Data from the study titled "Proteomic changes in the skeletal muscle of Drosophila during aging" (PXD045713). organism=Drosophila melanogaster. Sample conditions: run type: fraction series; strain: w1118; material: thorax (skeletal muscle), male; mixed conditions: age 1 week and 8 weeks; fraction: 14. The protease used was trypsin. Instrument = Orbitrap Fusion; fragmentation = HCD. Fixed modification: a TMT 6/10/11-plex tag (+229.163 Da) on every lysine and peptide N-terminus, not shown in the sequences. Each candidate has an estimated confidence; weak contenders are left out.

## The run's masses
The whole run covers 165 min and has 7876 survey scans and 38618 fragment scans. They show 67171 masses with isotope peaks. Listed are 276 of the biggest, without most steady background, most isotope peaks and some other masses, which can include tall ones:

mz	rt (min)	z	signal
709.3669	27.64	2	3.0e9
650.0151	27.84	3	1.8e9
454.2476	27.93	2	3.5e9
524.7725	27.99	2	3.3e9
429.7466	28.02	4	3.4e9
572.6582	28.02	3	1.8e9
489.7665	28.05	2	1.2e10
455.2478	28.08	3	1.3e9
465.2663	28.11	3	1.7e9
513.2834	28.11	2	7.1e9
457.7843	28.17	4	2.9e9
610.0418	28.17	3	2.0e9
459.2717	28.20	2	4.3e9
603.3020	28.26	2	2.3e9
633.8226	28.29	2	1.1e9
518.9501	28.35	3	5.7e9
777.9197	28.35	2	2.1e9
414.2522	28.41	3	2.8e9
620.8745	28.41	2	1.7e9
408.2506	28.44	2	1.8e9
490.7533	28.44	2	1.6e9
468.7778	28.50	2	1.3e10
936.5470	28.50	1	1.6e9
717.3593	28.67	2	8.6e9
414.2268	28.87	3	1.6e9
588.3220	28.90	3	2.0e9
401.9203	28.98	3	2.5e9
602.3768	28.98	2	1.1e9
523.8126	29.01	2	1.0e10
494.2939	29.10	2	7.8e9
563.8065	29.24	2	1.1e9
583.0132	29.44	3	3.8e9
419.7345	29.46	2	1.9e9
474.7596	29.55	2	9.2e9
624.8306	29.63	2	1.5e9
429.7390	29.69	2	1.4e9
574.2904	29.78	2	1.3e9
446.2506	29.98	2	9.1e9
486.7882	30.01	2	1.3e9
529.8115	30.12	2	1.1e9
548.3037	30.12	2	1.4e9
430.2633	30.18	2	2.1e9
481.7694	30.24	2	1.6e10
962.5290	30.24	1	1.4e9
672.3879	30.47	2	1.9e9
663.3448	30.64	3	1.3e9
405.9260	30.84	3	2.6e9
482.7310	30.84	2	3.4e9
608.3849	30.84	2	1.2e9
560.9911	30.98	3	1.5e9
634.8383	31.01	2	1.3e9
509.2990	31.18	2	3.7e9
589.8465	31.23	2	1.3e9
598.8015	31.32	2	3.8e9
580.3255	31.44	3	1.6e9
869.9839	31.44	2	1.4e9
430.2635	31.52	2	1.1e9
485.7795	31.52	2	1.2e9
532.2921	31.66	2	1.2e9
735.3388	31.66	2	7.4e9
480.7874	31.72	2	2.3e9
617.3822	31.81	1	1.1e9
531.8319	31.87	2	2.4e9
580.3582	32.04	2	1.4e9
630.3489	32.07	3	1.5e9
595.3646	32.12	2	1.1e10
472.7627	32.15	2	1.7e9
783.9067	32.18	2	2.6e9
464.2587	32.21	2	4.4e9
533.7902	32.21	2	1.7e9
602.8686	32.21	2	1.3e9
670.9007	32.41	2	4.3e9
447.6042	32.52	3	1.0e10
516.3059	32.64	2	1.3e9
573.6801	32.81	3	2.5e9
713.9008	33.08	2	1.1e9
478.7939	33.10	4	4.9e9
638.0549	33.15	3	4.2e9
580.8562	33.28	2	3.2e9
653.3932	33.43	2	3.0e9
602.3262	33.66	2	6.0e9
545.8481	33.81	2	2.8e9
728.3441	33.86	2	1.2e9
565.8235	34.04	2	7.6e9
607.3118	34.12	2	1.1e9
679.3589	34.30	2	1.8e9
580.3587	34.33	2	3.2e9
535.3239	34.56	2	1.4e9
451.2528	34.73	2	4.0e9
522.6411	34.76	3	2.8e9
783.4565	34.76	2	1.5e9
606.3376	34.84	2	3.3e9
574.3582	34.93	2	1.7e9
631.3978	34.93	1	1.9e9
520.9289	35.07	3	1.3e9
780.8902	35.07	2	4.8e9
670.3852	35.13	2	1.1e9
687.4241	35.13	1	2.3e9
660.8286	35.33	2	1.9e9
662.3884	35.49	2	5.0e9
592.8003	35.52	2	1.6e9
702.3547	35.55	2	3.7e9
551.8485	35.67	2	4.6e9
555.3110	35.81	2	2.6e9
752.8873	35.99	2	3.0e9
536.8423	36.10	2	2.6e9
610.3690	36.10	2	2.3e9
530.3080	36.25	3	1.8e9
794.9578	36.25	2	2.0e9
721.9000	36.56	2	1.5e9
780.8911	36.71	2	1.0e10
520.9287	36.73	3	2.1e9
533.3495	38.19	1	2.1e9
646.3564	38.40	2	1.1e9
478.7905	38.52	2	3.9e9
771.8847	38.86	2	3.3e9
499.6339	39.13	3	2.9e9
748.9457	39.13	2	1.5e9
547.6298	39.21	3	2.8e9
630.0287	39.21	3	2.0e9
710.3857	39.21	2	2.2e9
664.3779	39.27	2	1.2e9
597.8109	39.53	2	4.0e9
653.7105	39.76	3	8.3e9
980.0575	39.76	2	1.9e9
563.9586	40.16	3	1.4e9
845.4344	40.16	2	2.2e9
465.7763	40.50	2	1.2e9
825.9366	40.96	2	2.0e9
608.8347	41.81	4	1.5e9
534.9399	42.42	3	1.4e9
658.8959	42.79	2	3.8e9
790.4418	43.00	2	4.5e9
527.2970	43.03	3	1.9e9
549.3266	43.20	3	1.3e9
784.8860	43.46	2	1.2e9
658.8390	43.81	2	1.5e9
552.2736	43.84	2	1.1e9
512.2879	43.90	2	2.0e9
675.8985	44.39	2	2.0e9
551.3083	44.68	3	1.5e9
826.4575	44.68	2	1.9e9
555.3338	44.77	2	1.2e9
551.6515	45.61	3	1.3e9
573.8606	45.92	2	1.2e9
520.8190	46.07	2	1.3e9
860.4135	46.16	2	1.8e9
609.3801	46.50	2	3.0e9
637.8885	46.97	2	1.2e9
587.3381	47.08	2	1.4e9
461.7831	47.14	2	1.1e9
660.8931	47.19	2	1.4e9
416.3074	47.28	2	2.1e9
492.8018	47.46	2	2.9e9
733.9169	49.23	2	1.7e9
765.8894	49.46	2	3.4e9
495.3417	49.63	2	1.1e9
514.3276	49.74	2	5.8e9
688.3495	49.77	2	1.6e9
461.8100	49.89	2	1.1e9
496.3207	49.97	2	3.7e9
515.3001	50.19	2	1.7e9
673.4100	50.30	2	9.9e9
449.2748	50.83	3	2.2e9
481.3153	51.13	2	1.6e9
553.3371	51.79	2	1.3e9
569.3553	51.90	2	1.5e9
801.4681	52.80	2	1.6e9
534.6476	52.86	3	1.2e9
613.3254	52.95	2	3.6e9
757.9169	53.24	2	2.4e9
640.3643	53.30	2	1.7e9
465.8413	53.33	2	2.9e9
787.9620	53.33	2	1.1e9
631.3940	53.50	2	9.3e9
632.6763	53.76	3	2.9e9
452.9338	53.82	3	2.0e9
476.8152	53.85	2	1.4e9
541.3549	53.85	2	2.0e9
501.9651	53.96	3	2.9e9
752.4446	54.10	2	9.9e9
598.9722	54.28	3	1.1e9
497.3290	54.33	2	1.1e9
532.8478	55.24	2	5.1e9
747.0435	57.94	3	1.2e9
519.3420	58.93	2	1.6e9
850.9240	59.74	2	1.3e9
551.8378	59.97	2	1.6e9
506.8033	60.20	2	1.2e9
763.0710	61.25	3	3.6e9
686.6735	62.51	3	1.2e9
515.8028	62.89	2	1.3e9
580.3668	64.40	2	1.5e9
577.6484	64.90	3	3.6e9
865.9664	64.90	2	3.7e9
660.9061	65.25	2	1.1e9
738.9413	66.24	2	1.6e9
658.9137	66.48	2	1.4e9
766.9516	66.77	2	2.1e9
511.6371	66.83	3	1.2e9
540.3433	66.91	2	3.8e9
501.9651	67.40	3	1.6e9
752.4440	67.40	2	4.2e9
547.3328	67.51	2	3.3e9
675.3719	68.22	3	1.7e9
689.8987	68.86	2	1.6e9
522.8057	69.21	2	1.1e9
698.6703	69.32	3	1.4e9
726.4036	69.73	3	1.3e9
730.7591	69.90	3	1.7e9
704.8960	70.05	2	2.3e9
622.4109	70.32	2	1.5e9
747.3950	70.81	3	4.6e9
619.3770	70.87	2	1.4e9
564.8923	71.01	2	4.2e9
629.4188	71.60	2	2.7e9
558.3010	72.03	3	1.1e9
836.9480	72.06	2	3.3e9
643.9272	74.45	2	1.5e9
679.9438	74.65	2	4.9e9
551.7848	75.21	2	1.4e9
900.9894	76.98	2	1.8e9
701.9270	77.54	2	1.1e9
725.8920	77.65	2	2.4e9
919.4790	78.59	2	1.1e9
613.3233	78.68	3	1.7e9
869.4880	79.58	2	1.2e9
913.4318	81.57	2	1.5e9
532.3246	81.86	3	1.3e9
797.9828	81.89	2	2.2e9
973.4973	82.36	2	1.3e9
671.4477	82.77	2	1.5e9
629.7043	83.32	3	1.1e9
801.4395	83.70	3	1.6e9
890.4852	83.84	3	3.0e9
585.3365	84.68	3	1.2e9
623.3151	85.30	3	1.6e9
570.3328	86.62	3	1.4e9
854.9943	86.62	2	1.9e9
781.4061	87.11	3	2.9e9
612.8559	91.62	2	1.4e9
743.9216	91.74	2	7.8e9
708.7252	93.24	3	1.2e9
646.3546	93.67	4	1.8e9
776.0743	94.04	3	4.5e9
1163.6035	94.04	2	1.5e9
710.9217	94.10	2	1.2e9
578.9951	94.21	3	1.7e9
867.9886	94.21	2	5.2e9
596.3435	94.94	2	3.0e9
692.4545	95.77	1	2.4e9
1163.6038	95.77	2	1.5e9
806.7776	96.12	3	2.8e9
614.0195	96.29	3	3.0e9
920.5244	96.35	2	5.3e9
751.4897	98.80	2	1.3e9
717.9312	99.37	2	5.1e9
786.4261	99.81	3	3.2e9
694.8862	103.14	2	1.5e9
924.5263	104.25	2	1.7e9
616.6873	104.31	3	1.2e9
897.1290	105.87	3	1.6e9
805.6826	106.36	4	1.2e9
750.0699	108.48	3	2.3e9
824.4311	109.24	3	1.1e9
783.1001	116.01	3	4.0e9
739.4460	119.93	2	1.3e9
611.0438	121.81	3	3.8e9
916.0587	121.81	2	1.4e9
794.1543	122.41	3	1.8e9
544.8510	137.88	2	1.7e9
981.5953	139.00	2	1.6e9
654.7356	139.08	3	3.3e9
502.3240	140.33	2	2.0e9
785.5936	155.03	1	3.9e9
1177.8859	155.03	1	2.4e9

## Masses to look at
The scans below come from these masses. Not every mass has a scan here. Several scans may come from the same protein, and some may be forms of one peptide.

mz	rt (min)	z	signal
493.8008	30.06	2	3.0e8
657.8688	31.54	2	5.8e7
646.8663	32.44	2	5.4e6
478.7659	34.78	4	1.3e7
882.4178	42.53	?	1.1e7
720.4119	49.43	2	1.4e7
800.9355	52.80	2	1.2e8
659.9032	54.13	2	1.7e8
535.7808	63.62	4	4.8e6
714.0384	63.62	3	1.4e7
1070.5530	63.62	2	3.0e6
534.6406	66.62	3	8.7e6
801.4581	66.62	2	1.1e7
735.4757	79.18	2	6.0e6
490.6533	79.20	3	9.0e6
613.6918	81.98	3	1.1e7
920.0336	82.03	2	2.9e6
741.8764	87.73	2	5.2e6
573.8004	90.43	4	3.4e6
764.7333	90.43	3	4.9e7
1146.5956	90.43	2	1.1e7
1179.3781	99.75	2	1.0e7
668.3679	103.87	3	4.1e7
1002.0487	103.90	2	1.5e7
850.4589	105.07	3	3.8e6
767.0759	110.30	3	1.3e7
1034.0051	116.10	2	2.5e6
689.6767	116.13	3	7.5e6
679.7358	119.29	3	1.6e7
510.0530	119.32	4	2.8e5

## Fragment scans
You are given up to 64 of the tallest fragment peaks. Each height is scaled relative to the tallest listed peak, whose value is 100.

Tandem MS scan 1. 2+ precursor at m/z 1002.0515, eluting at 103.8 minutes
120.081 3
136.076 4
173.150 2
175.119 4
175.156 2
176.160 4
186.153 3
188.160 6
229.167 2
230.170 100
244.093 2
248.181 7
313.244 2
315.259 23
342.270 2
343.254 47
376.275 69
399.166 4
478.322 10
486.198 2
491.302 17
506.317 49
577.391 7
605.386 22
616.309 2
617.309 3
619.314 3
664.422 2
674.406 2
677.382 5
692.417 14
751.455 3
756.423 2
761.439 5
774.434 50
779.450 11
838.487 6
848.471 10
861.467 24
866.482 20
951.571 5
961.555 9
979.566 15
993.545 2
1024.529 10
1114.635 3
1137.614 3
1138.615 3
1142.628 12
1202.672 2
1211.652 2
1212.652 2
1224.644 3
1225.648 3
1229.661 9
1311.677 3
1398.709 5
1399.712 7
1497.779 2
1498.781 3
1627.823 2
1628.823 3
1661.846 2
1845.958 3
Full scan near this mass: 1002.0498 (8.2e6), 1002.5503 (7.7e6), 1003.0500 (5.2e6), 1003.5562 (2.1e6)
Leading candidate: LYVSSSLYSPWDK, 99%
Labelled peaks: 136.076 Imm-Y | 230.170 intact tag | 315.259 a1 | 343.254 b1 | 376.275 y1 | 399.166 int. PWD | 478.322 a2 | 486.198 int. SPWD | 491.302 y2 | 506.317 b2 | 577.391 a3 | 605.386 b3 | 664.422 a4 | 674.406 b4-H2O | 677.382 y3 | 692.417 b4 | 751.455 a5 | 756.423 y4-H2O | 761.439 b5-H2O | 774.434 y4 | 779.450 b5 | 838.487 a6 | 848.471 b6-H2O | 861.467 y5 | 866.482 b6 | 951.571 a7 | 961.555 b7-H2O | 979.566 b7 | 1024.529 y6 | 1114.635 a8 | 1137.614 y7 | 1138.615 y7 iso1 | 1142.628 b8 | 1211.652 b9-H2O | 1212.652 b9-H2O iso1 | 1224.644 y8 | 1225.648 y8 iso1 | 1229.661 b9 | 1311.677 y9 | 1398.709 y10 | 1399.712 y10 iso1 | 1497.779 y11 | 1498.781 y11 iso1 | 1627.823 b12 | 1628.823 b12 iso1

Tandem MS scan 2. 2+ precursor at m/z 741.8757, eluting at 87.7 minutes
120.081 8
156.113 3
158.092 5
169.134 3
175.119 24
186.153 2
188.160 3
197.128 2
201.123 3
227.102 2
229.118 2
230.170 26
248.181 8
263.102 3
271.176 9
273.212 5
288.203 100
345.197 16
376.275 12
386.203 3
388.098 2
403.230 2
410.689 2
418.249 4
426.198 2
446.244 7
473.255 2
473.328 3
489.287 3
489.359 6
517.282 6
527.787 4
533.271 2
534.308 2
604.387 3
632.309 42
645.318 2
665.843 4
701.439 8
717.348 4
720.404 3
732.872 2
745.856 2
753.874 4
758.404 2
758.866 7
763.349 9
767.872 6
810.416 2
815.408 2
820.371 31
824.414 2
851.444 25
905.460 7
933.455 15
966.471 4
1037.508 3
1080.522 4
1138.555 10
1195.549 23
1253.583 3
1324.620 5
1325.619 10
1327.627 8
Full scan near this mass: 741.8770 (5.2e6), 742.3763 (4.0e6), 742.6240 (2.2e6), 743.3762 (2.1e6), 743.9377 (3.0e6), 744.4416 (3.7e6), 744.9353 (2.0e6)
Leading candidate: DTADMGLFDLR, 99%
Labelled peaks: 120.081 Imm-F | 158.092 y1-NH3 | 175.119 y1 | 201.123 int. DL-CO | 229.118 int. DL | 230.170 intact tag | 263.102 int. FD | 271.176 y2-NH3 | 288.203 y2 | 345.197 b1 | 386.203 y3-NH3 | 403.230 y3 | 418.249 a2 | 446.244 b2 | 489.287 a3 | 517.282 b3 | 533.271 y4-NH3 | 632.309 b4 | 720.404 y6 | 732.872 precursor-H2O(2+) | 763.349 b5 | 820.371 b6 | 851.444 y7 | 905.460 a7 | 933.455 b7 | 966.471 y8 | 1037.508 y9 | 1080.522 b8 | 1138.555 y10 | 1195.549 b9

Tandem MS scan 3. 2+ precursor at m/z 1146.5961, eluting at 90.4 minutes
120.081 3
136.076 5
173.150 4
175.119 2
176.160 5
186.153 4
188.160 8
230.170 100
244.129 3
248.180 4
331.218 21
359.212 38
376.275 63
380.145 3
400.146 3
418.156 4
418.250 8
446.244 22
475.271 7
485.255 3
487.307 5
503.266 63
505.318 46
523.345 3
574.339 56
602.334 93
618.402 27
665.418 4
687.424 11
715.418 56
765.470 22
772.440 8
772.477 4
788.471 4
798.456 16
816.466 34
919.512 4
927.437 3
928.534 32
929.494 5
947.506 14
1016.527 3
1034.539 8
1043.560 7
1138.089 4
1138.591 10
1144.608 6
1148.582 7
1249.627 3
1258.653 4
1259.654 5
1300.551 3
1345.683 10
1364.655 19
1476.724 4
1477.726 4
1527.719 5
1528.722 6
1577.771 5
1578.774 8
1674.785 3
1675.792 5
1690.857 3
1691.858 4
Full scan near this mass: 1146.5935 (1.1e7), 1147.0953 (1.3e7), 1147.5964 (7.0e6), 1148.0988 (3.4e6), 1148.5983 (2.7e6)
Leading candidate: ESGVITMSNTDYFIEK, 99%
Labelled peaks: 120.081 Imm-F | 136.076 Imm-Y | 230.170 intact tag | 244.129 int. SGV | 331.218 a1 | 359.212 b1 | 376.275 y1 | 380.145 int. TDY | 418.156 int. SNTD | 418.250 a2 | 446.244 b2 | 475.271 a3 | 485.255 b3-H2O | 487.307 y2-H2O | 503.266 b3 | 505.318 y2 | 574.339 a4 | 602.334 b4 | 618.402 y3 | 687.424 a5 | 715.418 b5 | 765.470 y4 | 788.471 a6 | 798.456 b6-H2O | 816.466 b6 | 919.512 a7 | 928.534 y5 | 929.494 b7-H2O | 947.506 b7 | 1016.527 b8-H2O | 1034.539 b8 | 1043.560 y6 | 1138.089 precursor-NH3(2+) | 1138.591 precursor-NH3(2+) iso1 | 1144.608 y7 | 1148.582 b9 | 1249.627 b10 | 1258.653 y8 | 1259.654 y8 iso1 | 1345.683 y9 | 1364.655 b11 | 1476.724 y10 | 1477.726 y10 iso1 | 1527.719 b12 | 1528.722 b12 iso1 | 1577.771 y11 | 1578.774 y11 iso1 | 1674.785 b13 | 1675.792 b13 iso1 | 1690.857 y12 | 1691.858 y12 iso1

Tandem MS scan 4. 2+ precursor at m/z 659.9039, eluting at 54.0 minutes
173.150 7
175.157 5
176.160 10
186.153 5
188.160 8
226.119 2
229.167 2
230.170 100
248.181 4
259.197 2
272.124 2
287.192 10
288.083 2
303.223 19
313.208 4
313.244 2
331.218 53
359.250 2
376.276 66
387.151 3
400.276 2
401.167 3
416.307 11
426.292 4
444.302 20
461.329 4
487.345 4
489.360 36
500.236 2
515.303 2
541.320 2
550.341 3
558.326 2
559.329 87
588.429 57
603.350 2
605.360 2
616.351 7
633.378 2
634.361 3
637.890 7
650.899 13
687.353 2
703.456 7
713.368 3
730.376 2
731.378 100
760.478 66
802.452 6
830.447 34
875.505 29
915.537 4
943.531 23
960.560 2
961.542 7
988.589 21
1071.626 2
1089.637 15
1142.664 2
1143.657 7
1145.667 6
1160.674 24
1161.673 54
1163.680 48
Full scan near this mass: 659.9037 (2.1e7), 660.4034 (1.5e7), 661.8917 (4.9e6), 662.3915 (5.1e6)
Leading candidate: TIDGDVLK, 99%
Labelled peaks: 230.170 intact tag | 272.124 int. GDV | 288.083 int. DGD | 303.223 a1 | 331.218 b1 | 359.250 y1-NH3 | 376.276 y1 | 387.151 int. DGDV | 401.167 int. IDGD | 416.307 a2 | 426.292 b2-H2O | 444.302 b2 | 489.360 y2 | 541.320 b3-H2O | 559.329 b3 | 588.429 y3 | 616.351 b4 | 650.899 precursor-H2O(2+) | 703.456 y4 | 713.368 b5-H2O | 731.378 b5 | 760.478 y5 | 802.452 a6 | 830.447 b6 | 875.505 y6 | 915.537 a7 | 943.531 b7 | 988.589 y7

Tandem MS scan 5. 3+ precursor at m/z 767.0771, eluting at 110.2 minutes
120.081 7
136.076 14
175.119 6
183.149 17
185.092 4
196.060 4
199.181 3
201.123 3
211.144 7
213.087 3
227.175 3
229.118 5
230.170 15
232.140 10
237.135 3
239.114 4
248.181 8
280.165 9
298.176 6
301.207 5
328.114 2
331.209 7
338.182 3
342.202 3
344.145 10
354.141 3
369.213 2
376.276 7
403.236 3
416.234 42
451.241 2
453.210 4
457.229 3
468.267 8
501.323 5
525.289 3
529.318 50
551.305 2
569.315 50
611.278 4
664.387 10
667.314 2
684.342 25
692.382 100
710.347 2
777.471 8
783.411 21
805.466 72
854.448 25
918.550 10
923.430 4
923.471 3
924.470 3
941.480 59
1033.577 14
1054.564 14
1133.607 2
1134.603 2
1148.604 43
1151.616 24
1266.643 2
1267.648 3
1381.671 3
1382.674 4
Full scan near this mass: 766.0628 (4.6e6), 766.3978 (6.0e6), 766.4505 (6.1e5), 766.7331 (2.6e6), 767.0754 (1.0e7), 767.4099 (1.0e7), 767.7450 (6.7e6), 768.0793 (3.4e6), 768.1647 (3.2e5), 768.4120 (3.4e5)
Leading candidate: ADIYLLDDPLSAVDTHVGR, 99%
Labelled peaks: 136.076 Imm-Y | 175.119 y1 | 183.149 int. PL-CO | 185.092 int. DP-CO | 199.181 int. LL-CO | 201.123 int. LS | 211.144 int. PL | 213.087 int. DP | 227.175 int. LL | 229.118 int. DI | 230.170 intact tag | 232.140 y2 | 237.135 int. HV | 239.114 int. TH | 280.165 int. PLS-H2O | 298.176 int. PLS | 301.207 b1 | 328.114 int. DDP | 331.209 y3 | 338.182 int. THV | 342.202 int. LLD | 344.145 int. LDD | 354.141 int. DTH | 369.213 int. PLSA | 416.234 b2 | 451.241 y4-NH3 | 453.210 int. VDTH | 457.229 int. LLDD | 468.267 y4 | 501.323 a3 | 529.318 b3 | 551.305 y5-H2O | 569.315 y5 | 664.387 a4 | 667.314 y6-NH3 | 684.342 y6 | 692.382 b4 | 777.471 a5 | 783.411 y7 | 805.466 b5 | 854.448 y8 | 918.550 b6 | 923.471 y9-H2O | 924.470 y9-H2O iso1 | 941.480 y9 | 1033.577 b7 | 1054.564 y10 | 1133.607 y11-H2O | 1134.603 y11-H2O iso1 | 1148.604 b8 | 1151.616 y11 | 1266.643 y12 | 1267.648 y12 iso1 | 1381.671 y13 | 1382.674 y13 iso1

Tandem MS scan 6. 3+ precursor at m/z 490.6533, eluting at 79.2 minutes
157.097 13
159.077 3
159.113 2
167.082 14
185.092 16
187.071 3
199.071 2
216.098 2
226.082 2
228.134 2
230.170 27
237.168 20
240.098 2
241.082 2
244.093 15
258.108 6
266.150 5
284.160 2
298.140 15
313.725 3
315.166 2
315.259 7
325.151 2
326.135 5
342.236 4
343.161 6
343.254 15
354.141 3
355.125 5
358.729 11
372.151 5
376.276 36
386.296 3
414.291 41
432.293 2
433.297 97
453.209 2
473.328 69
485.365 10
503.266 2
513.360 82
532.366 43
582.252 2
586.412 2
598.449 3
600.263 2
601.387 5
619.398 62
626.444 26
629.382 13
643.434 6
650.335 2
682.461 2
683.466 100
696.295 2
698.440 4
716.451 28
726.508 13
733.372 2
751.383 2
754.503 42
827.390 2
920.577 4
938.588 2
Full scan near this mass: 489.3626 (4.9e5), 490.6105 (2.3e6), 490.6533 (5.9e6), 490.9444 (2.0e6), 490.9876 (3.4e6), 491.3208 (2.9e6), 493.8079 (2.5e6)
Leading candidate: IAVIGAPSVGK, 99%
Labelled peaks: 157.097 int. VG | 167.082 int. PS-H2O | 185.092 int. PS | 230.170 intact tag | 266.150 int. PSV-H2O | 284.160 int. PSV | 315.259 a1 | 343.254 b1 | 358.729 y5(2+) | 376.276 y1 | 386.296 a2 | 414.291 b2 | 433.297 y2 | 485.365 a3 | 513.360 b3 | 532.366 y3 | 598.449 a4 | 601.387 y4-H2O | 619.398 y4 | 626.444 b4 | 683.466 b5 | 698.440 y5-H2O | 716.451 y5 | 726.508 a6 | 754.503 b6 | 920.577 b8-H2O | 938.588 b8

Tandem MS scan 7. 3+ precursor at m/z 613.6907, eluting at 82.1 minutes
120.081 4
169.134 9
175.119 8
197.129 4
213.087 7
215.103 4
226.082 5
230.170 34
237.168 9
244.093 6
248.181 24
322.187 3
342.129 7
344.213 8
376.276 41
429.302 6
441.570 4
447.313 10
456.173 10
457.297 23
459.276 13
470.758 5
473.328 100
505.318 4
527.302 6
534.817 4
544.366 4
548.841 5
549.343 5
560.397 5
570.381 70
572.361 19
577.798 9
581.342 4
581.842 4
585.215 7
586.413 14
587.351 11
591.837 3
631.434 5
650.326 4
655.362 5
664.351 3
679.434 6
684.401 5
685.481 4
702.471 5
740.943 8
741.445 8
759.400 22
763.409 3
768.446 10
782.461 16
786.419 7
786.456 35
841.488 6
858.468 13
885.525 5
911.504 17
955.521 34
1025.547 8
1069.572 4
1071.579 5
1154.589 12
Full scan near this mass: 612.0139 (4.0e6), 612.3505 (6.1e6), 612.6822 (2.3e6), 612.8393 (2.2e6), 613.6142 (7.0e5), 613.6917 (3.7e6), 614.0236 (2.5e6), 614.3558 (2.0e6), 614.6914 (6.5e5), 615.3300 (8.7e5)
Leading candidate: NILPDENEVIPK, 99%
Labelled peaks: 213.087 int. PD | 226.082 int. EN-H2O | 230.170 intact tag | 237.168 y2(2+) | 244.093 int. EN | 342.129 int. PDE | 344.213 b1 | 376.276 y1 | 429.302 a2 | 456.173 int. PDEN | 457.297 b2 | 473.328 y2 | 570.381 b3 | 585.215 int. PDENE | 586.413 y3 | 685.481 y4 | 782.461 b5 | 911.504 b6 | 1025.547 b7 | 1154.589 b8

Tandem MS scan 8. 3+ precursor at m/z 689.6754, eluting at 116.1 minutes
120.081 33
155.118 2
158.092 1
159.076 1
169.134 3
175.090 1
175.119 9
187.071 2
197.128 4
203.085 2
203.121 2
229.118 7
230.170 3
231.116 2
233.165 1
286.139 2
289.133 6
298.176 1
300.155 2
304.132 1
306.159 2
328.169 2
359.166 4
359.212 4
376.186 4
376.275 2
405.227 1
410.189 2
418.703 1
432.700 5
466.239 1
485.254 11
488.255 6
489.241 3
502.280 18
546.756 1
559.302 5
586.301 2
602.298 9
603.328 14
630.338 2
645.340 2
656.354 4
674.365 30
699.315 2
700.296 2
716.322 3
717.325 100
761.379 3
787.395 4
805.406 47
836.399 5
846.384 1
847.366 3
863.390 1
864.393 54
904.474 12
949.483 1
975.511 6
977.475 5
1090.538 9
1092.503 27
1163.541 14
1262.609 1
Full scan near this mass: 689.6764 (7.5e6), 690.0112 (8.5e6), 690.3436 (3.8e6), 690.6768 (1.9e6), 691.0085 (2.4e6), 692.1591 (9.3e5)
Leading candidate: EENDFLDAVMATPVMR, 99%
Labelled peaks: 120.081 Imm-F | 158.092 y1-NH3 | 159.076 int. DA-CO | 169.134 int. PV-CO | 175.090 int. MA-CO | 175.119 y1 | 187.071 int. DA | 197.128 int. PV | 203.085 int. MA | 203.121 int. VM-CO | 229.118 int. LD | 230.170 intact tag | 231.116 int. VM | 286.139 int. DAV | 289.133 y2-NH3 | 298.176 int. TPV | 300.155 int. LDA | 304.132 int. MAT | 306.159 y2 | 328.169 int. PVM | 359.212 b1 | 376.186 int. DFL | 405.227 y3 | 485.254 y4-NH3 | 488.255 b2 | 489.241 y13(3+) | 502.280 y4 | 586.301 y5-NH3 | 602.298 b3 | 603.328 y5 | 656.354 y6-H2O | 674.365 y6 | 699.315 b4-H2O | 700.296 b4-NH3 | 717.325 b4 | 787.395 y7-H2O | 805.406 y7 | 836.399 a5 | 846.384 b5-H2O | 847.366 b5-NH3 | 864.393 b5 | 904.474 y8 | 949.483 a6 | 975.511 y9 | 977.475 b6 | 1090.538 y10 | 1092.503 b7 | 1163.541 b8 | 1262.609 b9

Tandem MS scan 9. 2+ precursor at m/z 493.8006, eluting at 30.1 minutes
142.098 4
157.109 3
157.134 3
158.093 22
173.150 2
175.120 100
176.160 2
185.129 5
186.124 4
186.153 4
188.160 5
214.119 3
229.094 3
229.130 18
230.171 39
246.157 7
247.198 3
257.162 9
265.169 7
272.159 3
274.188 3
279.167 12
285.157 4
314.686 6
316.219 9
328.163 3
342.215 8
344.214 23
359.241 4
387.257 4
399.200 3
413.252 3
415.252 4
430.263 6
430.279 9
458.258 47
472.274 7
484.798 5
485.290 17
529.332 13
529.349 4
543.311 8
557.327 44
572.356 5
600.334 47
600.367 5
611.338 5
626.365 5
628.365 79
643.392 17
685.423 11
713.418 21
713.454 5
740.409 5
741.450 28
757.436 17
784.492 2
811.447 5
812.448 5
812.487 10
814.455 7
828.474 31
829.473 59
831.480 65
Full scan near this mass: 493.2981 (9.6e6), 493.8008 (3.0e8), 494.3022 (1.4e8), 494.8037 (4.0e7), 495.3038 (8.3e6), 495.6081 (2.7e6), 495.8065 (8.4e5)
Leading candidate: NNVALAR, 99%
Labelled peaks: 157.109 y1-H2O | 157.134 int. AL-CO | 158.093 y1-NH3 | 175.120 y1 | 185.129 int. AL | 186.124 int. NV-CO | 214.119 int. NV | 229.130 y2-NH3 | 230.171 intact tag | 246.157 y2 | 285.157 int. NVA | 316.219 a1 | 342.215 y3-NH3 | 344.214 b1 | 359.241 y3 | 413.252 y4-NH3 | 430.263 a2 | 430.279 y4 | 458.258 b2 | 484.798 precursor-H2O(2+) | 485.290 precursor-NH3(2+) | 529.332 a3 | 529.349 y5 | 557.327 b3 | 600.367 a4 | 611.338 b4-NH3 | 626.365 y6-NH3 | 628.365 b4 | 643.392 y6 | 713.454 a5 | 741.450 b5 | 784.492 a6 | 812.487 b6

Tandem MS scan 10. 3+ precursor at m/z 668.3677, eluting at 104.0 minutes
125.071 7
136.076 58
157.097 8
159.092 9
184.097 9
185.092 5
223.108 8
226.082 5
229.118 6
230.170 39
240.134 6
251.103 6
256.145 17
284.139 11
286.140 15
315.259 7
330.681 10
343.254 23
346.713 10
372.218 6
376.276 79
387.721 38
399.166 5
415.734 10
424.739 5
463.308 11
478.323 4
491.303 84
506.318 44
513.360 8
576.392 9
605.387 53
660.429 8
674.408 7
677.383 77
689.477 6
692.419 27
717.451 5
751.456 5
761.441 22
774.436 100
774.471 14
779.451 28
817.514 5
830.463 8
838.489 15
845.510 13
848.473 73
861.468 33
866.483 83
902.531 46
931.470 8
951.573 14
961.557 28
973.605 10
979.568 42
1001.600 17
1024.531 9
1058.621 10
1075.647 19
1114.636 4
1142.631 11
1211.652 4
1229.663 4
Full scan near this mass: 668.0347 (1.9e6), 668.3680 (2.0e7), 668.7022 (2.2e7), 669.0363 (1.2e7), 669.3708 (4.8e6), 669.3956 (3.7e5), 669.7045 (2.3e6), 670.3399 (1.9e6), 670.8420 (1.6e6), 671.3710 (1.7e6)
Same neutral mass as scan 1, at another charge and at about the same time. Shared peaks include scan 1's b8, b9, y1, y2, y3, y4, y5 and y6.
Leading candidate: LYVSSSLYSPWDK, 99%
Labelled peaks: 136.076 Imm-Y | 157.097 int. SP-CO | 159.092 Imm-W | 185.092 int. SP | 223.108 int. YS-CO | 230.170 intact tag | 251.103 int. YS | 256.145 int. PW-CO | 284.139 int. PW | 315.259 a1 | 330.681 y3-NH3(2+) | 343.254 b1 | 376.276 y1 | 387.721 y4(2+) | 399.166 int. PWD | 478.323 a2 | 491.303 y2 | 506.318 b2 | 605.387 b3 | 674.408 b4-H2O | 677.383 y3 | 692.419 b4 | 751.456 a5 | 761.441 b5-H2O | 774.436 y4 | 779.451 b5 | 838.489 a6 | 848.473 b6-H2O | 861.468 y5 | 866.483 b6 | 951.573 a7 | 961.557 b7-H2O | 979.568 b7 | 1024.531 y6 | 1114.636 a8 | 1142.631 b8 | 1211.652 b9-H2O | 1229.663 b9

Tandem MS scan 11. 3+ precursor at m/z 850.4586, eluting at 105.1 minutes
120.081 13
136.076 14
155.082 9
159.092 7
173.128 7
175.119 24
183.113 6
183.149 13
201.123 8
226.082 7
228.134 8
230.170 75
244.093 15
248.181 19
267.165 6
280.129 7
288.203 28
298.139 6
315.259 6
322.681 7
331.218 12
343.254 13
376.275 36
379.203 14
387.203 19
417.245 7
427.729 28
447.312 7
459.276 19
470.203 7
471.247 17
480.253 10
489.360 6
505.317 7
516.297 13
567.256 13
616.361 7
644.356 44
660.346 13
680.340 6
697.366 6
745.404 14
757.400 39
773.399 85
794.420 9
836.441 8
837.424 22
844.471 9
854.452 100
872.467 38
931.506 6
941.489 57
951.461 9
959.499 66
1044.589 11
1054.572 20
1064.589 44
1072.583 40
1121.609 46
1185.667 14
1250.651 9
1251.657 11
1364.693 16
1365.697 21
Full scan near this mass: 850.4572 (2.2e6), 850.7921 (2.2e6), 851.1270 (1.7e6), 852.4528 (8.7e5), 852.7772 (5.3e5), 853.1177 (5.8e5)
Leading candidate: TQGQEVSLINEGPLPPGWEIR, 99%
Labelled peaks: 155.082 int. GP | 159.092 Imm-W | 173.128 int. SL-CO | 175.119 y1 | 183.113 int. SL-H2O | 201.123 int. SL | 226.082 int. NE-H2O | 228.134 int. IN | 230.170 intact tag | 244.093 int. NE | 288.203 y2 | 331.218 b1 | 379.203 y6(2+) | 417.245 y3 | 427.729 y7(2+) | 459.276 b2 | 470.203 int. PGWE | 516.297 b3 | 567.256 int. PPGWE | 616.361 a4 | 644.356 b4 | 660.346 y5 | 680.340 int. PPGWEI | 745.404 a5 | 757.400 y6 | 773.399 b5 | 836.441 y7-H2O | 837.424 y7-NH3 | 844.471 a6 | 854.452 y7 | 872.467 b6 | 931.506 a7 | 941.489 b7-H2O | 959.499 b7 | 1044.589 a8 | 1054.572 b8-H2O | 1064.589 y9 | 1072.583 b8 | 1121.609 y10 | 1185.667 b9 | 1250.651 y11 | 1251.657 y11 iso1 | 1364.693 y12 | 1365.697 y12 iso1

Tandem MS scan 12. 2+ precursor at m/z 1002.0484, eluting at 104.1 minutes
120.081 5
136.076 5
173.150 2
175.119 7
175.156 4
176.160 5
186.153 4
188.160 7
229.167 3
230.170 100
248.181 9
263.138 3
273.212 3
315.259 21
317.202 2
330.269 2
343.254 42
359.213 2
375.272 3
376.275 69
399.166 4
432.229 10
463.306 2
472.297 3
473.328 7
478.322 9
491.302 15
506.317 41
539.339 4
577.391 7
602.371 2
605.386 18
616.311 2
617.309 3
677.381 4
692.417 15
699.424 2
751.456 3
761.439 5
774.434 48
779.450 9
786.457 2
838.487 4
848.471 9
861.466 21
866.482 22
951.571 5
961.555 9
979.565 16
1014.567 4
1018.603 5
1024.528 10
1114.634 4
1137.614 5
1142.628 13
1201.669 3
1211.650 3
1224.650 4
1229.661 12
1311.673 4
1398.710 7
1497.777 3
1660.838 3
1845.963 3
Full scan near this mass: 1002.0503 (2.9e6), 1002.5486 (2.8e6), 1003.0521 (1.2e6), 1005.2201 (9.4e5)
Same neutral mass as scan 10, at another charge and at about the same time. Recurring here: that scan's b8, b9, y1, y2, y3, y4, y5 and y6.
Leading candidate: LYVSSSLYSPWDK, 99%
Labelled peaks: 136.076 Imm-Y | 230.170 intact tag | 263.138 int. YV | 315.259 a1 | 343.254 b1 | 376.275 y1 | 399.166 int. PWD | 478.322 a2 | 491.302 y2 | 506.317 b2 | 577.391 a3 | 605.386 b3 | 677.381 y3 | 692.417 b4 | 751.456 a5 | 761.439 b5-H2O | 774.434 y4 | 779.450 b5 | 838.487 a6 | 848.471 b6-H2O | 861.466 y5 | 866.482 b6 | 951.571 a7 | 961.555 b7-H2O | 979.565 b7 | 1024.528 y6 | 1114.634 a8 | 1137.614 y7 | 1142.628 b8 | 1201.669 a9 | 1211.650 b9-H2O | 1224.650 y8 | 1229.661 b9 | 1311.673 y9 | 1398.710 y10 | 1497.777 y11 | 1660.838 y12

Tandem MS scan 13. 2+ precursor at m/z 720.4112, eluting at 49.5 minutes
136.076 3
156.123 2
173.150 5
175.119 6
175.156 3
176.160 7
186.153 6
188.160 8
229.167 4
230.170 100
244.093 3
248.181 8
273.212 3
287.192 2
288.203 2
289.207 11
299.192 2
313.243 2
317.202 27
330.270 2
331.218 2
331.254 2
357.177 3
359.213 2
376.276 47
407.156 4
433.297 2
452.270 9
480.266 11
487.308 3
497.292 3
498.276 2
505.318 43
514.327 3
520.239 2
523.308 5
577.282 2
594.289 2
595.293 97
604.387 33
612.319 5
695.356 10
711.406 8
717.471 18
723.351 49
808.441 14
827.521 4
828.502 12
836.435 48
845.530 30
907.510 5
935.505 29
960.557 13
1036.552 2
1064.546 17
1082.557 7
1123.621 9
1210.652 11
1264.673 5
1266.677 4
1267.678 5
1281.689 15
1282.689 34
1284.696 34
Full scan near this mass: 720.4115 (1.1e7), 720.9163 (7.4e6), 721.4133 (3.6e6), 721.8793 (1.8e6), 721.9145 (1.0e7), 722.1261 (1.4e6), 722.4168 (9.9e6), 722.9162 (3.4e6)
Leading candidate: SYDQLVEK, 99%
Labelled peaks: 136.076 Imm-Y | 230.170 intact tag | 244.093 int. DQ | 289.207 a1 | 317.202 b1 | 357.177 int. DQL | 376.276 y1 | 407.156 int. YDQ | 452.270 a2 | 480.266 b2 | 487.308 y2-H2O | 505.318 y2 | 520.239 int. YDQL | 577.282 b3-H2O | 595.293 b3 | 604.387 y3 | 695.356 a4 | 711.406 precursor-H2O(2+) | 717.471 y4 | 723.351 b4 | 808.441 a5 | 827.521 y5-H2O | 828.502 y5-NH3 | 836.435 b5 | 845.530 y5 | 907.510 a6 | 935.505 b6 | 960.557 y6 | 1036.552 a7 | 1064.546 b7 | 1123.621 y7

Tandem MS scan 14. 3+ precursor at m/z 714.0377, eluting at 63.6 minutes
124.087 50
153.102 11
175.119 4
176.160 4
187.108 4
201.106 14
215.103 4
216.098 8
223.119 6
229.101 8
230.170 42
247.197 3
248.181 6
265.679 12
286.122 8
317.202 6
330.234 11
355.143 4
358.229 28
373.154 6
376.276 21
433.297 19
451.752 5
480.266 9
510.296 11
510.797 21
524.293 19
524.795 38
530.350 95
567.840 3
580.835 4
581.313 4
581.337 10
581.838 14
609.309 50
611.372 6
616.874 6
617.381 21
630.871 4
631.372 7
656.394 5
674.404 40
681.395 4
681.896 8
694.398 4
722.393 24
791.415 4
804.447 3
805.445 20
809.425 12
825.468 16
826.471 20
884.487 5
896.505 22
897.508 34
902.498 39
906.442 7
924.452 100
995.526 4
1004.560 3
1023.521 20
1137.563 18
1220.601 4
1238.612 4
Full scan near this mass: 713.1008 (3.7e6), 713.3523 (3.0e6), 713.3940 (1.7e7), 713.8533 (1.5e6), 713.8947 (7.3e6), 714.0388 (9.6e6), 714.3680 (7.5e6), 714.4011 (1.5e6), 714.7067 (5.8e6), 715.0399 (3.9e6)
Leading candidate: SYELSDVNTPMGSPGK, 99%
Labelled peaks: 187.108 int. DV-CO | 201.106 int. PM-CO | 215.103 int. DV | 216.098 int. NT | 229.101 int. PM | 230.170 intact tag | 265.679 y3(2+) | 286.122 int. PMG | 317.202 b1 | 373.154 int. PMGS | 376.276 y1 | 433.297 y2 | 451.752 y7(2+) | 480.266 b2 | 530.350 y3 | 581.313 a3 | 609.309 b3 | 617.381 y4 | 656.394 y5-H2O | 674.404 y5 | 694.398 a4 | 722.393 b4 | 791.415 b5-H2O | 805.445 y6 | 809.425 b5 | 884.487 y7-H2O | 902.498 y7 | 906.442 b6-H2O | 924.452 b6 | 995.526 a7 | 1023.521 b7 | 1137.563 b8 | 1220.601 b9-H2O | 1238.612 b9

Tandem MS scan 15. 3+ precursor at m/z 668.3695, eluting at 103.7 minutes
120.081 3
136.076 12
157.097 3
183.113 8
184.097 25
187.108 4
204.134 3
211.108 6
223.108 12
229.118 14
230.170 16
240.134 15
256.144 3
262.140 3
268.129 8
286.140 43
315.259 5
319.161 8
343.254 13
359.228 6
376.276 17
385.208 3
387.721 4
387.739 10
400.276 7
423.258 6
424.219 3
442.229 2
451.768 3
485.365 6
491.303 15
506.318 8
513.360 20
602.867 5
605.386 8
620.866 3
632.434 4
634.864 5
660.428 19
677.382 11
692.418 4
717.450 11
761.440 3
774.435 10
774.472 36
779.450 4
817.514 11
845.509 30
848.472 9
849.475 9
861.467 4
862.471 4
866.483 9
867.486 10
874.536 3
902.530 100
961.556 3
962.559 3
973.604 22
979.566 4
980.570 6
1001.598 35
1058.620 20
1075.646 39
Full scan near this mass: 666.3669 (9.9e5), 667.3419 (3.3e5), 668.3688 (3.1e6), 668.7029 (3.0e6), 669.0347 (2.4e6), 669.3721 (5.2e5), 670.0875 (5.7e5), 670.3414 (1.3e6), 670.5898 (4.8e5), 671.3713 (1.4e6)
The same neutral mass as scan 1, in a different charge state and at about the same time. The peaks in common include scan 1's b5, b6, b7, y1, y2, y3, y4 and y5.
Leading candidate: LYVSSSLYSPWDK, 99%
Labelled peaks: 136.076 Imm-Y | 230.170 intact tag | 315.259 a1 | 343.254 b1 | 376.276 y1 | 387.721 y4(2+) | 491.303 y2 | 506.318 b2 | 605.386 b3 | 677.382 y3 | 692.418 b4 | 761.440 b5-H2O | 774.435 y4 | 779.450 b5 | 848.472 b6-H2O | 849.475 b6-H2O iso1 | 861.467 y5 | 862.471 y5 iso1 | 866.483 b6 | 867.486 b6 iso1 | 961.556 b7-H2O | 962.559 b7-H2O iso1 | 979.566 b7

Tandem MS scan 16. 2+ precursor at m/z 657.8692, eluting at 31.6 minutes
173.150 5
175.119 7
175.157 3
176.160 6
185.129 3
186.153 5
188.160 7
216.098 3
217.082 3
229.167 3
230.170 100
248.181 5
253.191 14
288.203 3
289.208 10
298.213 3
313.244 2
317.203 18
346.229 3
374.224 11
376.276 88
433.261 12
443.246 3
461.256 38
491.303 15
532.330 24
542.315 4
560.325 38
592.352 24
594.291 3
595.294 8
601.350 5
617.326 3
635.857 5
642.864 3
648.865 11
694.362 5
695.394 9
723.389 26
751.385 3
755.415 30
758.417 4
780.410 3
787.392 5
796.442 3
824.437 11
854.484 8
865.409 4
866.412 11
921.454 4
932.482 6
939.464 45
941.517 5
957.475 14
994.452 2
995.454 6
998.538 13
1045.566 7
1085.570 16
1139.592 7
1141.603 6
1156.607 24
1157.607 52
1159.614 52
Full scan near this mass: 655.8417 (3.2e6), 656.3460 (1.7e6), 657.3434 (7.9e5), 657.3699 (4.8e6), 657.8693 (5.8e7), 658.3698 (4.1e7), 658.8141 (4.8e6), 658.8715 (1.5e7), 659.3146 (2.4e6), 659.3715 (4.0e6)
Leading candidate: SGSVYTDK, 99%
Labelled peaks: 217.082 int. TD | 230.170 intact tag | 289.208 a1 | 317.203 b1 | 346.229 a2 | 374.224 b2 | 376.276 y1 | 433.261 a3 | 443.246 b3-H2O | 461.256 b3 | 491.303 y2 | 532.330 a4 | 542.315 b4-H2O | 560.325 b4 | 592.352 y3 | 648.865 precursor-H2O(2+) | 695.394 a5 | 723.389 b5 | 755.415 y4 | 796.442 a6 | 824.437 b6 | 854.484 y5 | 921.454 b7-H2O | 939.464 b7 | 941.517 y6 | 998.538 y7

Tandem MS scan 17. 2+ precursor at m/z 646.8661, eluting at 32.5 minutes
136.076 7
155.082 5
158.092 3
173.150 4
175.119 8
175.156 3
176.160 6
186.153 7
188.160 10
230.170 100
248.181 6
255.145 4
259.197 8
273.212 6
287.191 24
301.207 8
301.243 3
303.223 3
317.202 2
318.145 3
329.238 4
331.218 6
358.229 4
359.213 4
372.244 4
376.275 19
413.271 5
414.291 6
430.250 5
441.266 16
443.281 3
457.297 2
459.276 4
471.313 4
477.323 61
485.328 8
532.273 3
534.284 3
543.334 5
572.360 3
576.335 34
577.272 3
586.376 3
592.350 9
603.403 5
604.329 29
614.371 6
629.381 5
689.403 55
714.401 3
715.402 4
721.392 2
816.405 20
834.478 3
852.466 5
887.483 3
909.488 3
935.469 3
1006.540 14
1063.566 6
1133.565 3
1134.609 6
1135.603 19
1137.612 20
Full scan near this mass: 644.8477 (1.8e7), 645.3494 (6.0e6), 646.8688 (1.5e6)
Leading candidate: GPGYPDTK, 99%
Labelled peaks: 136.076 Imm-Y | 155.082 int. PG | 230.170 intact tag | 259.197 a1 | 287.191 b1 | 318.145 int. PGY | 376.275 y1 | 413.271 a3 | 441.266 b3 | 477.323 y2 | 576.335 a4 | 592.350 y3 | 604.329 b4 | 689.403 y4 | 816.405 b6 | 852.466 y5 | 909.488 y6 | 1006.540 y7

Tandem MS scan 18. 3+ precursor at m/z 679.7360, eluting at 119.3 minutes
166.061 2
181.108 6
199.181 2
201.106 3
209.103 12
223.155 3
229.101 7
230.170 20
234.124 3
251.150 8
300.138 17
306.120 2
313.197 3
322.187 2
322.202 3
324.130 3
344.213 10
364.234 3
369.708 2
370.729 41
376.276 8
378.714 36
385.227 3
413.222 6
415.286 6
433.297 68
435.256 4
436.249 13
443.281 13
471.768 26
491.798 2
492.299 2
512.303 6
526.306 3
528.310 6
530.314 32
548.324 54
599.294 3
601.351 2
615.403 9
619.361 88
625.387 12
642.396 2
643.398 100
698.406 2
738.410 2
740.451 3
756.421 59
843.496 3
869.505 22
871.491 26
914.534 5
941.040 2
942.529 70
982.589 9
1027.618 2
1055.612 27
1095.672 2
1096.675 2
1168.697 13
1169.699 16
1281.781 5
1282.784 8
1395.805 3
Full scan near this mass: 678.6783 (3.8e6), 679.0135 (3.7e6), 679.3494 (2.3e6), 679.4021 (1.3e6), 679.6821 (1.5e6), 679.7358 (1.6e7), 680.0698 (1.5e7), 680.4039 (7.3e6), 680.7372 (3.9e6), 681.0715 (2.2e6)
Leading candidate: NVSLPMAILLHADGK, 99%
Labelled peaks: 181.108 int. HA-CO | 201.106 int. PM-CO | 209.103 int. HA | 223.155 int. LH-CO | 229.101 int. PM | 230.170 intact tag | 251.150 int. LH | 300.138 int. PMA | 322.187 int. LHA | 324.130 int. HAD | 344.213 b1 | 364.234 int. LLH | 369.708 y5-H2O(2+) | 376.276 y1 | 378.714 y5(2+) | 413.222 int. LPMA | 415.286 a2 | 433.297 y2 | 435.256 y6(2+) | 443.281 b2 | 491.798 y7(2+) | 492.299 y7(2+) iso1 | 512.303 b3-H2O | 526.306 int. PMAIL | 530.314 b3 | 548.324 y3 | 601.351 y4-H2O | 615.403 a4 | 619.361 y4 | 625.387 b4-H2O | 643.398 b4 | 738.410 y5-H2O | 740.451 b5 | 756.421 y5 | 843.496 a6 | 869.505 y6 | 871.491 b6 | 914.534 a7 | 942.529 b7 | 982.589 y7 | 1027.618 a8 | 1055.612 b8 | 1095.672 y8 | 1096.675 y8 iso1 | 1168.697 b9 | 1169.699 b9 iso1 | 1281.781 b10 | 1282.784 b10 iso1

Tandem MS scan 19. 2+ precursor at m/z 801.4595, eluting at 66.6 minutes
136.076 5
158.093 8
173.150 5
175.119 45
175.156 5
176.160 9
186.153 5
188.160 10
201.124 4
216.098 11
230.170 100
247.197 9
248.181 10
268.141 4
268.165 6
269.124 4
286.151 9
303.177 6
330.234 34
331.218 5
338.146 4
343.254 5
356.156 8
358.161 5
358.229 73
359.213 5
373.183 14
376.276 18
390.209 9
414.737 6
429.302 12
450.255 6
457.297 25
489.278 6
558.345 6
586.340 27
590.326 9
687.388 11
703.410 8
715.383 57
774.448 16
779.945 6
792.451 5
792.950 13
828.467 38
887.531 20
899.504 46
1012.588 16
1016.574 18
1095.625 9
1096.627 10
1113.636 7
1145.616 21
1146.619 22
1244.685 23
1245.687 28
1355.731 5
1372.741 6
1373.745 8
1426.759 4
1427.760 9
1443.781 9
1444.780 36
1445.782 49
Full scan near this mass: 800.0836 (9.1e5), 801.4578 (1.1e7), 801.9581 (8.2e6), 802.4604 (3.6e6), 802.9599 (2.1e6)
Leading candidate: QVEEIALTVSQR, 99%
Labelled peaks: 158.093 y1-NH3 | 175.119 y1 | 201.124 int. TV | 216.098 int. SQ | 230.170 intact tag | 286.151 y2-NH3 | 303.177 y2 | 330.234 a1 | 358.161 int. VEE | 358.229 b1 | 373.183 y3-NH3 | 390.209 y3 | 429.302 a2 | 457.297 b2 | 489.278 y4 | 558.345 a3 | 586.340 b3 | 590.326 y5 | 687.388 a4 | 703.410 y6 | 715.383 b4 | 774.448 y7 | 792.451 precursor-H2O(2+) | 792.950 precursor-NH3(2+) | 828.467 b5 | 887.531 y8 | 899.504 b6 | 1012.588 b7 | 1016.574 y9 | 1095.625 b8-H2O | 1096.627 b8-H2O iso1 | 1113.636 b8 | 1145.616 y10 | 1146.619 y10 iso1 | 1244.685 y11 | 1245.687 y11 iso1

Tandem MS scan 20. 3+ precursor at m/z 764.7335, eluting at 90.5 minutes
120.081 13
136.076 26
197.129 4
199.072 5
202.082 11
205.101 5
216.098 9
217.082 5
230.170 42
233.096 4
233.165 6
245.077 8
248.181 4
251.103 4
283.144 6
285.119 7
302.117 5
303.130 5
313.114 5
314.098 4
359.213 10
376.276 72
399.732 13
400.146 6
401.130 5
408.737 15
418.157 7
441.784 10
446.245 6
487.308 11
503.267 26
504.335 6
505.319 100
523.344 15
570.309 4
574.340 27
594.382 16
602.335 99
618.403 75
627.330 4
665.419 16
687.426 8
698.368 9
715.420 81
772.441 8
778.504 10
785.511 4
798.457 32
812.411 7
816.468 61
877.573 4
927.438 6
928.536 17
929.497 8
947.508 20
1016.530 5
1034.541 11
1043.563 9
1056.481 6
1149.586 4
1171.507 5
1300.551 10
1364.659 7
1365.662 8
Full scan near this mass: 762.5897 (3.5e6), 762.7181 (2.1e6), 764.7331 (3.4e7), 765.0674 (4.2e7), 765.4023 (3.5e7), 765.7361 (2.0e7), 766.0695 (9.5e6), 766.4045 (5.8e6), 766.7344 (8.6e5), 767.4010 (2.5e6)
Same neutral mass as scan 3, in a different charge state and at about the same time. Shared peaks include scan 3's b7, b8, b11, y1, y2, y3, y5 and y6.
Leading candidate: ESGVITMSNTDYFIEK, 99%
Labelled peaks: 120.081 Imm-F | 136.076 Imm-Y | 199.072 int. TD-H2O | 202.082 int. SN | 205.101 int. TM-CO | 216.098 int. NT | 217.082 int. TD | 230.170 intact tag | 233.096 int. TM | 285.119 int. SNT-H2O | 303.130 int. SNT | 359.213 b1 | 376.276 y1 | 418.157 int. SNTD | 446.245 b2 | 487.308 y2-H2O | 503.267 b3 | 505.319 y2 | 574.340 a4 | 602.335 b4 | 618.403 y3 | 687.426 a5 | 715.420 b5 | 798.457 b6-H2O | 816.468 b6 | 928.536 y5 | 929.497 b7-H2O | 947.508 b7 | 1016.530 b8-H2O | 1034.541 b8 | 1043.563 y6 | 1364.659 b11 | 1365.662 b11 iso1

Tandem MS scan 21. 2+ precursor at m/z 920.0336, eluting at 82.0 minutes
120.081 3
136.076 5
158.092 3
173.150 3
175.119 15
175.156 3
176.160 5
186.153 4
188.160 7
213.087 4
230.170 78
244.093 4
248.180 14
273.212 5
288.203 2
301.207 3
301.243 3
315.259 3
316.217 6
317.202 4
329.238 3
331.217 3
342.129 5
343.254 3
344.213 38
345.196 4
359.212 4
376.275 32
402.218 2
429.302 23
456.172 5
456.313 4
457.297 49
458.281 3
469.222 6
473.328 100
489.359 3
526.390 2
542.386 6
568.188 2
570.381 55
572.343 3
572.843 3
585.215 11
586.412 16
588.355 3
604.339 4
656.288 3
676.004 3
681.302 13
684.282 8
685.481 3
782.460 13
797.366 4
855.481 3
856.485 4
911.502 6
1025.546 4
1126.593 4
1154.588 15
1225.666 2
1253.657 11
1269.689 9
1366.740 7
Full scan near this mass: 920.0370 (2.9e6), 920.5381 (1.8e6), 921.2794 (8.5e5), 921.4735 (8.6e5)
Same neutral mass as scan 7, at another charge and at about the same time. The peaks in common include that scan's b5, b6, b7, b8, y1, y2, y3 and y4.
Leading candidate: NILPDENEVIPK, 99%
Labelled peaks: 213.087 int. PD | 230.170 intact tag | 244.093 int. EN | 316.217 a1 | 342.129 int. PDE | 344.213 b1 | 376.275 y1 | 429.302 a2 | 456.172 int. PDEN | 457.297 b2 | 473.328 y2 | 542.386 a3 | 570.381 b3 | 585.215 int. PDENE | 586.412 y3 | 684.282 int. PDENEV | 685.481 y4 | 782.460 b5 | 911.502 b6 | 1025.546 b7 | 1126.593 a8 | 1154.588 b8 | 1225.666 a9 | 1253.657 b9 | 1269.689 y9 | 1366.740 b10

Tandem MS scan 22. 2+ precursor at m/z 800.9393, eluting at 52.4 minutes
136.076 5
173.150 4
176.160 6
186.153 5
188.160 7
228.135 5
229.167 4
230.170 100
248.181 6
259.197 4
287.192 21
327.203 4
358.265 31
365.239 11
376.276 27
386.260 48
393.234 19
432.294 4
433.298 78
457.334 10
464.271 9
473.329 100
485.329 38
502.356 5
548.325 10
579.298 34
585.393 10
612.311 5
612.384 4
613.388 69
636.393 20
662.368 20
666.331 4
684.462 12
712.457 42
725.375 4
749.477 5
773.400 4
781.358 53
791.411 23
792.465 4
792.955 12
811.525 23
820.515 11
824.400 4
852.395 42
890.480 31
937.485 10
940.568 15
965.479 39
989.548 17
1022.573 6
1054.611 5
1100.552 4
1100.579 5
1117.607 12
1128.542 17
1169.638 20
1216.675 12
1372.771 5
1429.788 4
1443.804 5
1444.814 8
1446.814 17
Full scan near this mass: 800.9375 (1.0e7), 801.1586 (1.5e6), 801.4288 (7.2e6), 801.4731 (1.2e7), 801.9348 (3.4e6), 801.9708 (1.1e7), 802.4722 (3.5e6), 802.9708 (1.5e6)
Leading candidate: YADSDALYPK, 90%
Labelled peaks: 136.076 Imm-Y | 230.170 intact tag | 358.265 y1-H2O | 365.239 a1 | 376.276 y1 | 393.234 b1 | 464.271 b2 | 473.329 y2 | 579.298 b3 | 636.393 y3 | 666.331 b4 | 749.477 y4 | 781.358 b5 | 820.515 y5 | 824.400 a6 | 852.395 b6 | 937.485 a7 | 965.479 b7 | 1022.573 y7 | 1100.552 a8 | 1128.542 b8

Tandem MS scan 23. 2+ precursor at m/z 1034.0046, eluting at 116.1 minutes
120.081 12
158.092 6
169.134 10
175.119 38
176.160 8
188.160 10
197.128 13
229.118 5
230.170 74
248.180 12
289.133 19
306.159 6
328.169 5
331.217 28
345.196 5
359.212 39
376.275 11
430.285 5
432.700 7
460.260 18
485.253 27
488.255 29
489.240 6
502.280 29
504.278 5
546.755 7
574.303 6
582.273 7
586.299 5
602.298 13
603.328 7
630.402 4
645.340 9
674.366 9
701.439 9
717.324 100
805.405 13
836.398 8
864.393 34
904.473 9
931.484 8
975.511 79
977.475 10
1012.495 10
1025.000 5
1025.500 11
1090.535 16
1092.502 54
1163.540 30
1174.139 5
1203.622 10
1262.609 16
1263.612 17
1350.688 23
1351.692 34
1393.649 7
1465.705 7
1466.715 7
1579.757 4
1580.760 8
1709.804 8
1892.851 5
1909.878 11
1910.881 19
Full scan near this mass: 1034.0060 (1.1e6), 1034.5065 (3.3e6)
The same neutral mass as scan 8, in a different charge state and at about the same time. Recurring here: that scan's y2, y4, y5, y6, y7, y8, y9 and y10.
Leading candidate: EENDFLDAVMATPVMR, 99%
Labelled peaks: 120.081 Imm-F | 158.092 y1-NH3 | 169.134 int. PV-CO | 175.119 y1 | 197.128 int. PV | 229.118 int. LD | 230.170 intact tag | 289.133 y2-NH3 | 306.159 y2 | 328.169 int. PVM | 331.217 a1 | 359.212 b1 | 460.260 a2 | 485.253 y4-NH3 | 488.255 b2 | 502.280 y4 | 574.303 a3 | 586.299 y5-NH3 | 602.298 b3 | 603.328 y5 | 674.366 y6 | 717.324 b4 | 805.405 y7 | 836.398 a5 | 864.393 b5 | 904.473 y8 | 975.511 y9 | 977.475 b6 | 1025.000 precursor-H2O(2+) | 1025.500 precursor-NH3(2+) | 1090.535 y10 | 1092.502 b7 | 1163.540 b8 | 1203.622 y11 | 1262.609 b9 | 1263.612 b9 iso1 | 1350.688 y12 | 1351.692 y12 iso1 | 1393.649 b10 | 1465.705 y13 | 1466.715 y13 iso1 | 1579.757 y14 | 1580.760 y14 iso1

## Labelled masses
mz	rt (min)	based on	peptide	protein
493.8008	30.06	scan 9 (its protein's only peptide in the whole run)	NNVALAR	bel (rests on one peptide)
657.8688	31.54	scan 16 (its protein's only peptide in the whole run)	SGSVYTDK	FI16806p1 (Q0KI39) (rests on one peptide)
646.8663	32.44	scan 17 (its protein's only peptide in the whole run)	GPGYPDTK	Mco1 (rests on one peptide)
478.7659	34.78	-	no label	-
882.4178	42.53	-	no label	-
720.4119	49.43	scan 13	SYDQLVEK	Su(dx)
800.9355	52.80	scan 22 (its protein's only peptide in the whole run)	YADSDALYPK	GstE6 (rests on one peptide)
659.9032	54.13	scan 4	TIDGDVLK	LP16180p (Q5U137)
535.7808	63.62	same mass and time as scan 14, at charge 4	SYELSDVNTPMGSPGK	Tep3
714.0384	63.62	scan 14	SYELSDVNTPMGSPGK	Tep3
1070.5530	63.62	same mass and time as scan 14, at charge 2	SYELSDVNTPMGSPGK	Tep3
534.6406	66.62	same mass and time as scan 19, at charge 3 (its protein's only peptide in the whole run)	QVEEIALTVSQR	Dera (rests on one peptide)
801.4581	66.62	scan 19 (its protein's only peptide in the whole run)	QVEEIALTVSQR	Dera (rests on one peptide)
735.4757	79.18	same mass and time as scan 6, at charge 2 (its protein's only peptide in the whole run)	IAVIGAPSVGK	small monomeric GTPase (Q9VRY2) (rests on one peptide)
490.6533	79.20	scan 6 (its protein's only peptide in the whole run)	IAVIGAPSVGK	small monomeric GTPase (Q9VRY2) (rests on one peptide)
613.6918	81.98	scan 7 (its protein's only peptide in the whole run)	NILPDENEVIPK	Tnpo-SR (rests on one peptide)
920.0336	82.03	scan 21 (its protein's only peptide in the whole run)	NILPDENEVIPK	Tnpo-SR (rests on one peptide)
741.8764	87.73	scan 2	DTADMGLFDLR	Mrp4
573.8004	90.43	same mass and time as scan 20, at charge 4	ESGVITMSNTDYFIEK	Tep3
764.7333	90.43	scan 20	ESGVITMSNTDYFIEK	Tep3
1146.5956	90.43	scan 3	ESGVITMSNTDYFIEK	Tep3
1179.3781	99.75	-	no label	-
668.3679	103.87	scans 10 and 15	LYVSSSLYSPWDK	LP16180p (Q5U137)
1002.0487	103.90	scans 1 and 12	LYVSSSLYSPWDK	LP16180p (Q5U137)
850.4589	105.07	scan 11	TQGQEVSLINEGPLPPGWEIR	Su(dx)
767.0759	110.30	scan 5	ADIYLLDDPLSAVDTHVGR	Mrp4
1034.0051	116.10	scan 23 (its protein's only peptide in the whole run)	EENDFLDAVMATPVMR	Arlr (rests on one peptide)
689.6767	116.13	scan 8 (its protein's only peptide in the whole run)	EENDFLDAVMATPVMR	Arlr (rests on one peptide)
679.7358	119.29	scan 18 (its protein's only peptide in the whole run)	NVSLPMAILLHADGK	Nmdmc (rests on one peptide)
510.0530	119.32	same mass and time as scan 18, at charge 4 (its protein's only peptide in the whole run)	NVSLPMAILLHADGK	Nmdmc (rests on one peptide)

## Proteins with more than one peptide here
- Scans 1, 4, 10, 12 and 15: 2 peptides of LP16180p (Q5U137). These scans cover residues 135-142 and 417-429 of its 494 residues.
- Scans 2 and 5: 2 peptides of Multidrug resistance protein 4 (Mrp4, Q9VGM1). These scans cover residues 565-583 and 1118-1128 of its 1316 residues.
- Scans 3, 14 and 20: 2 peptides of TEP1-F (Tep3, Q9VLY7). These scans cover residues 595-626 of its 1469 residues.
- Scans 11 and 13: 2 peptides of E3 ubiquitin-protein ligase Su(dx) (Su(dx), Q9Y0H4). These scans cover residues 510-530 and 928-935 of its 949 residues.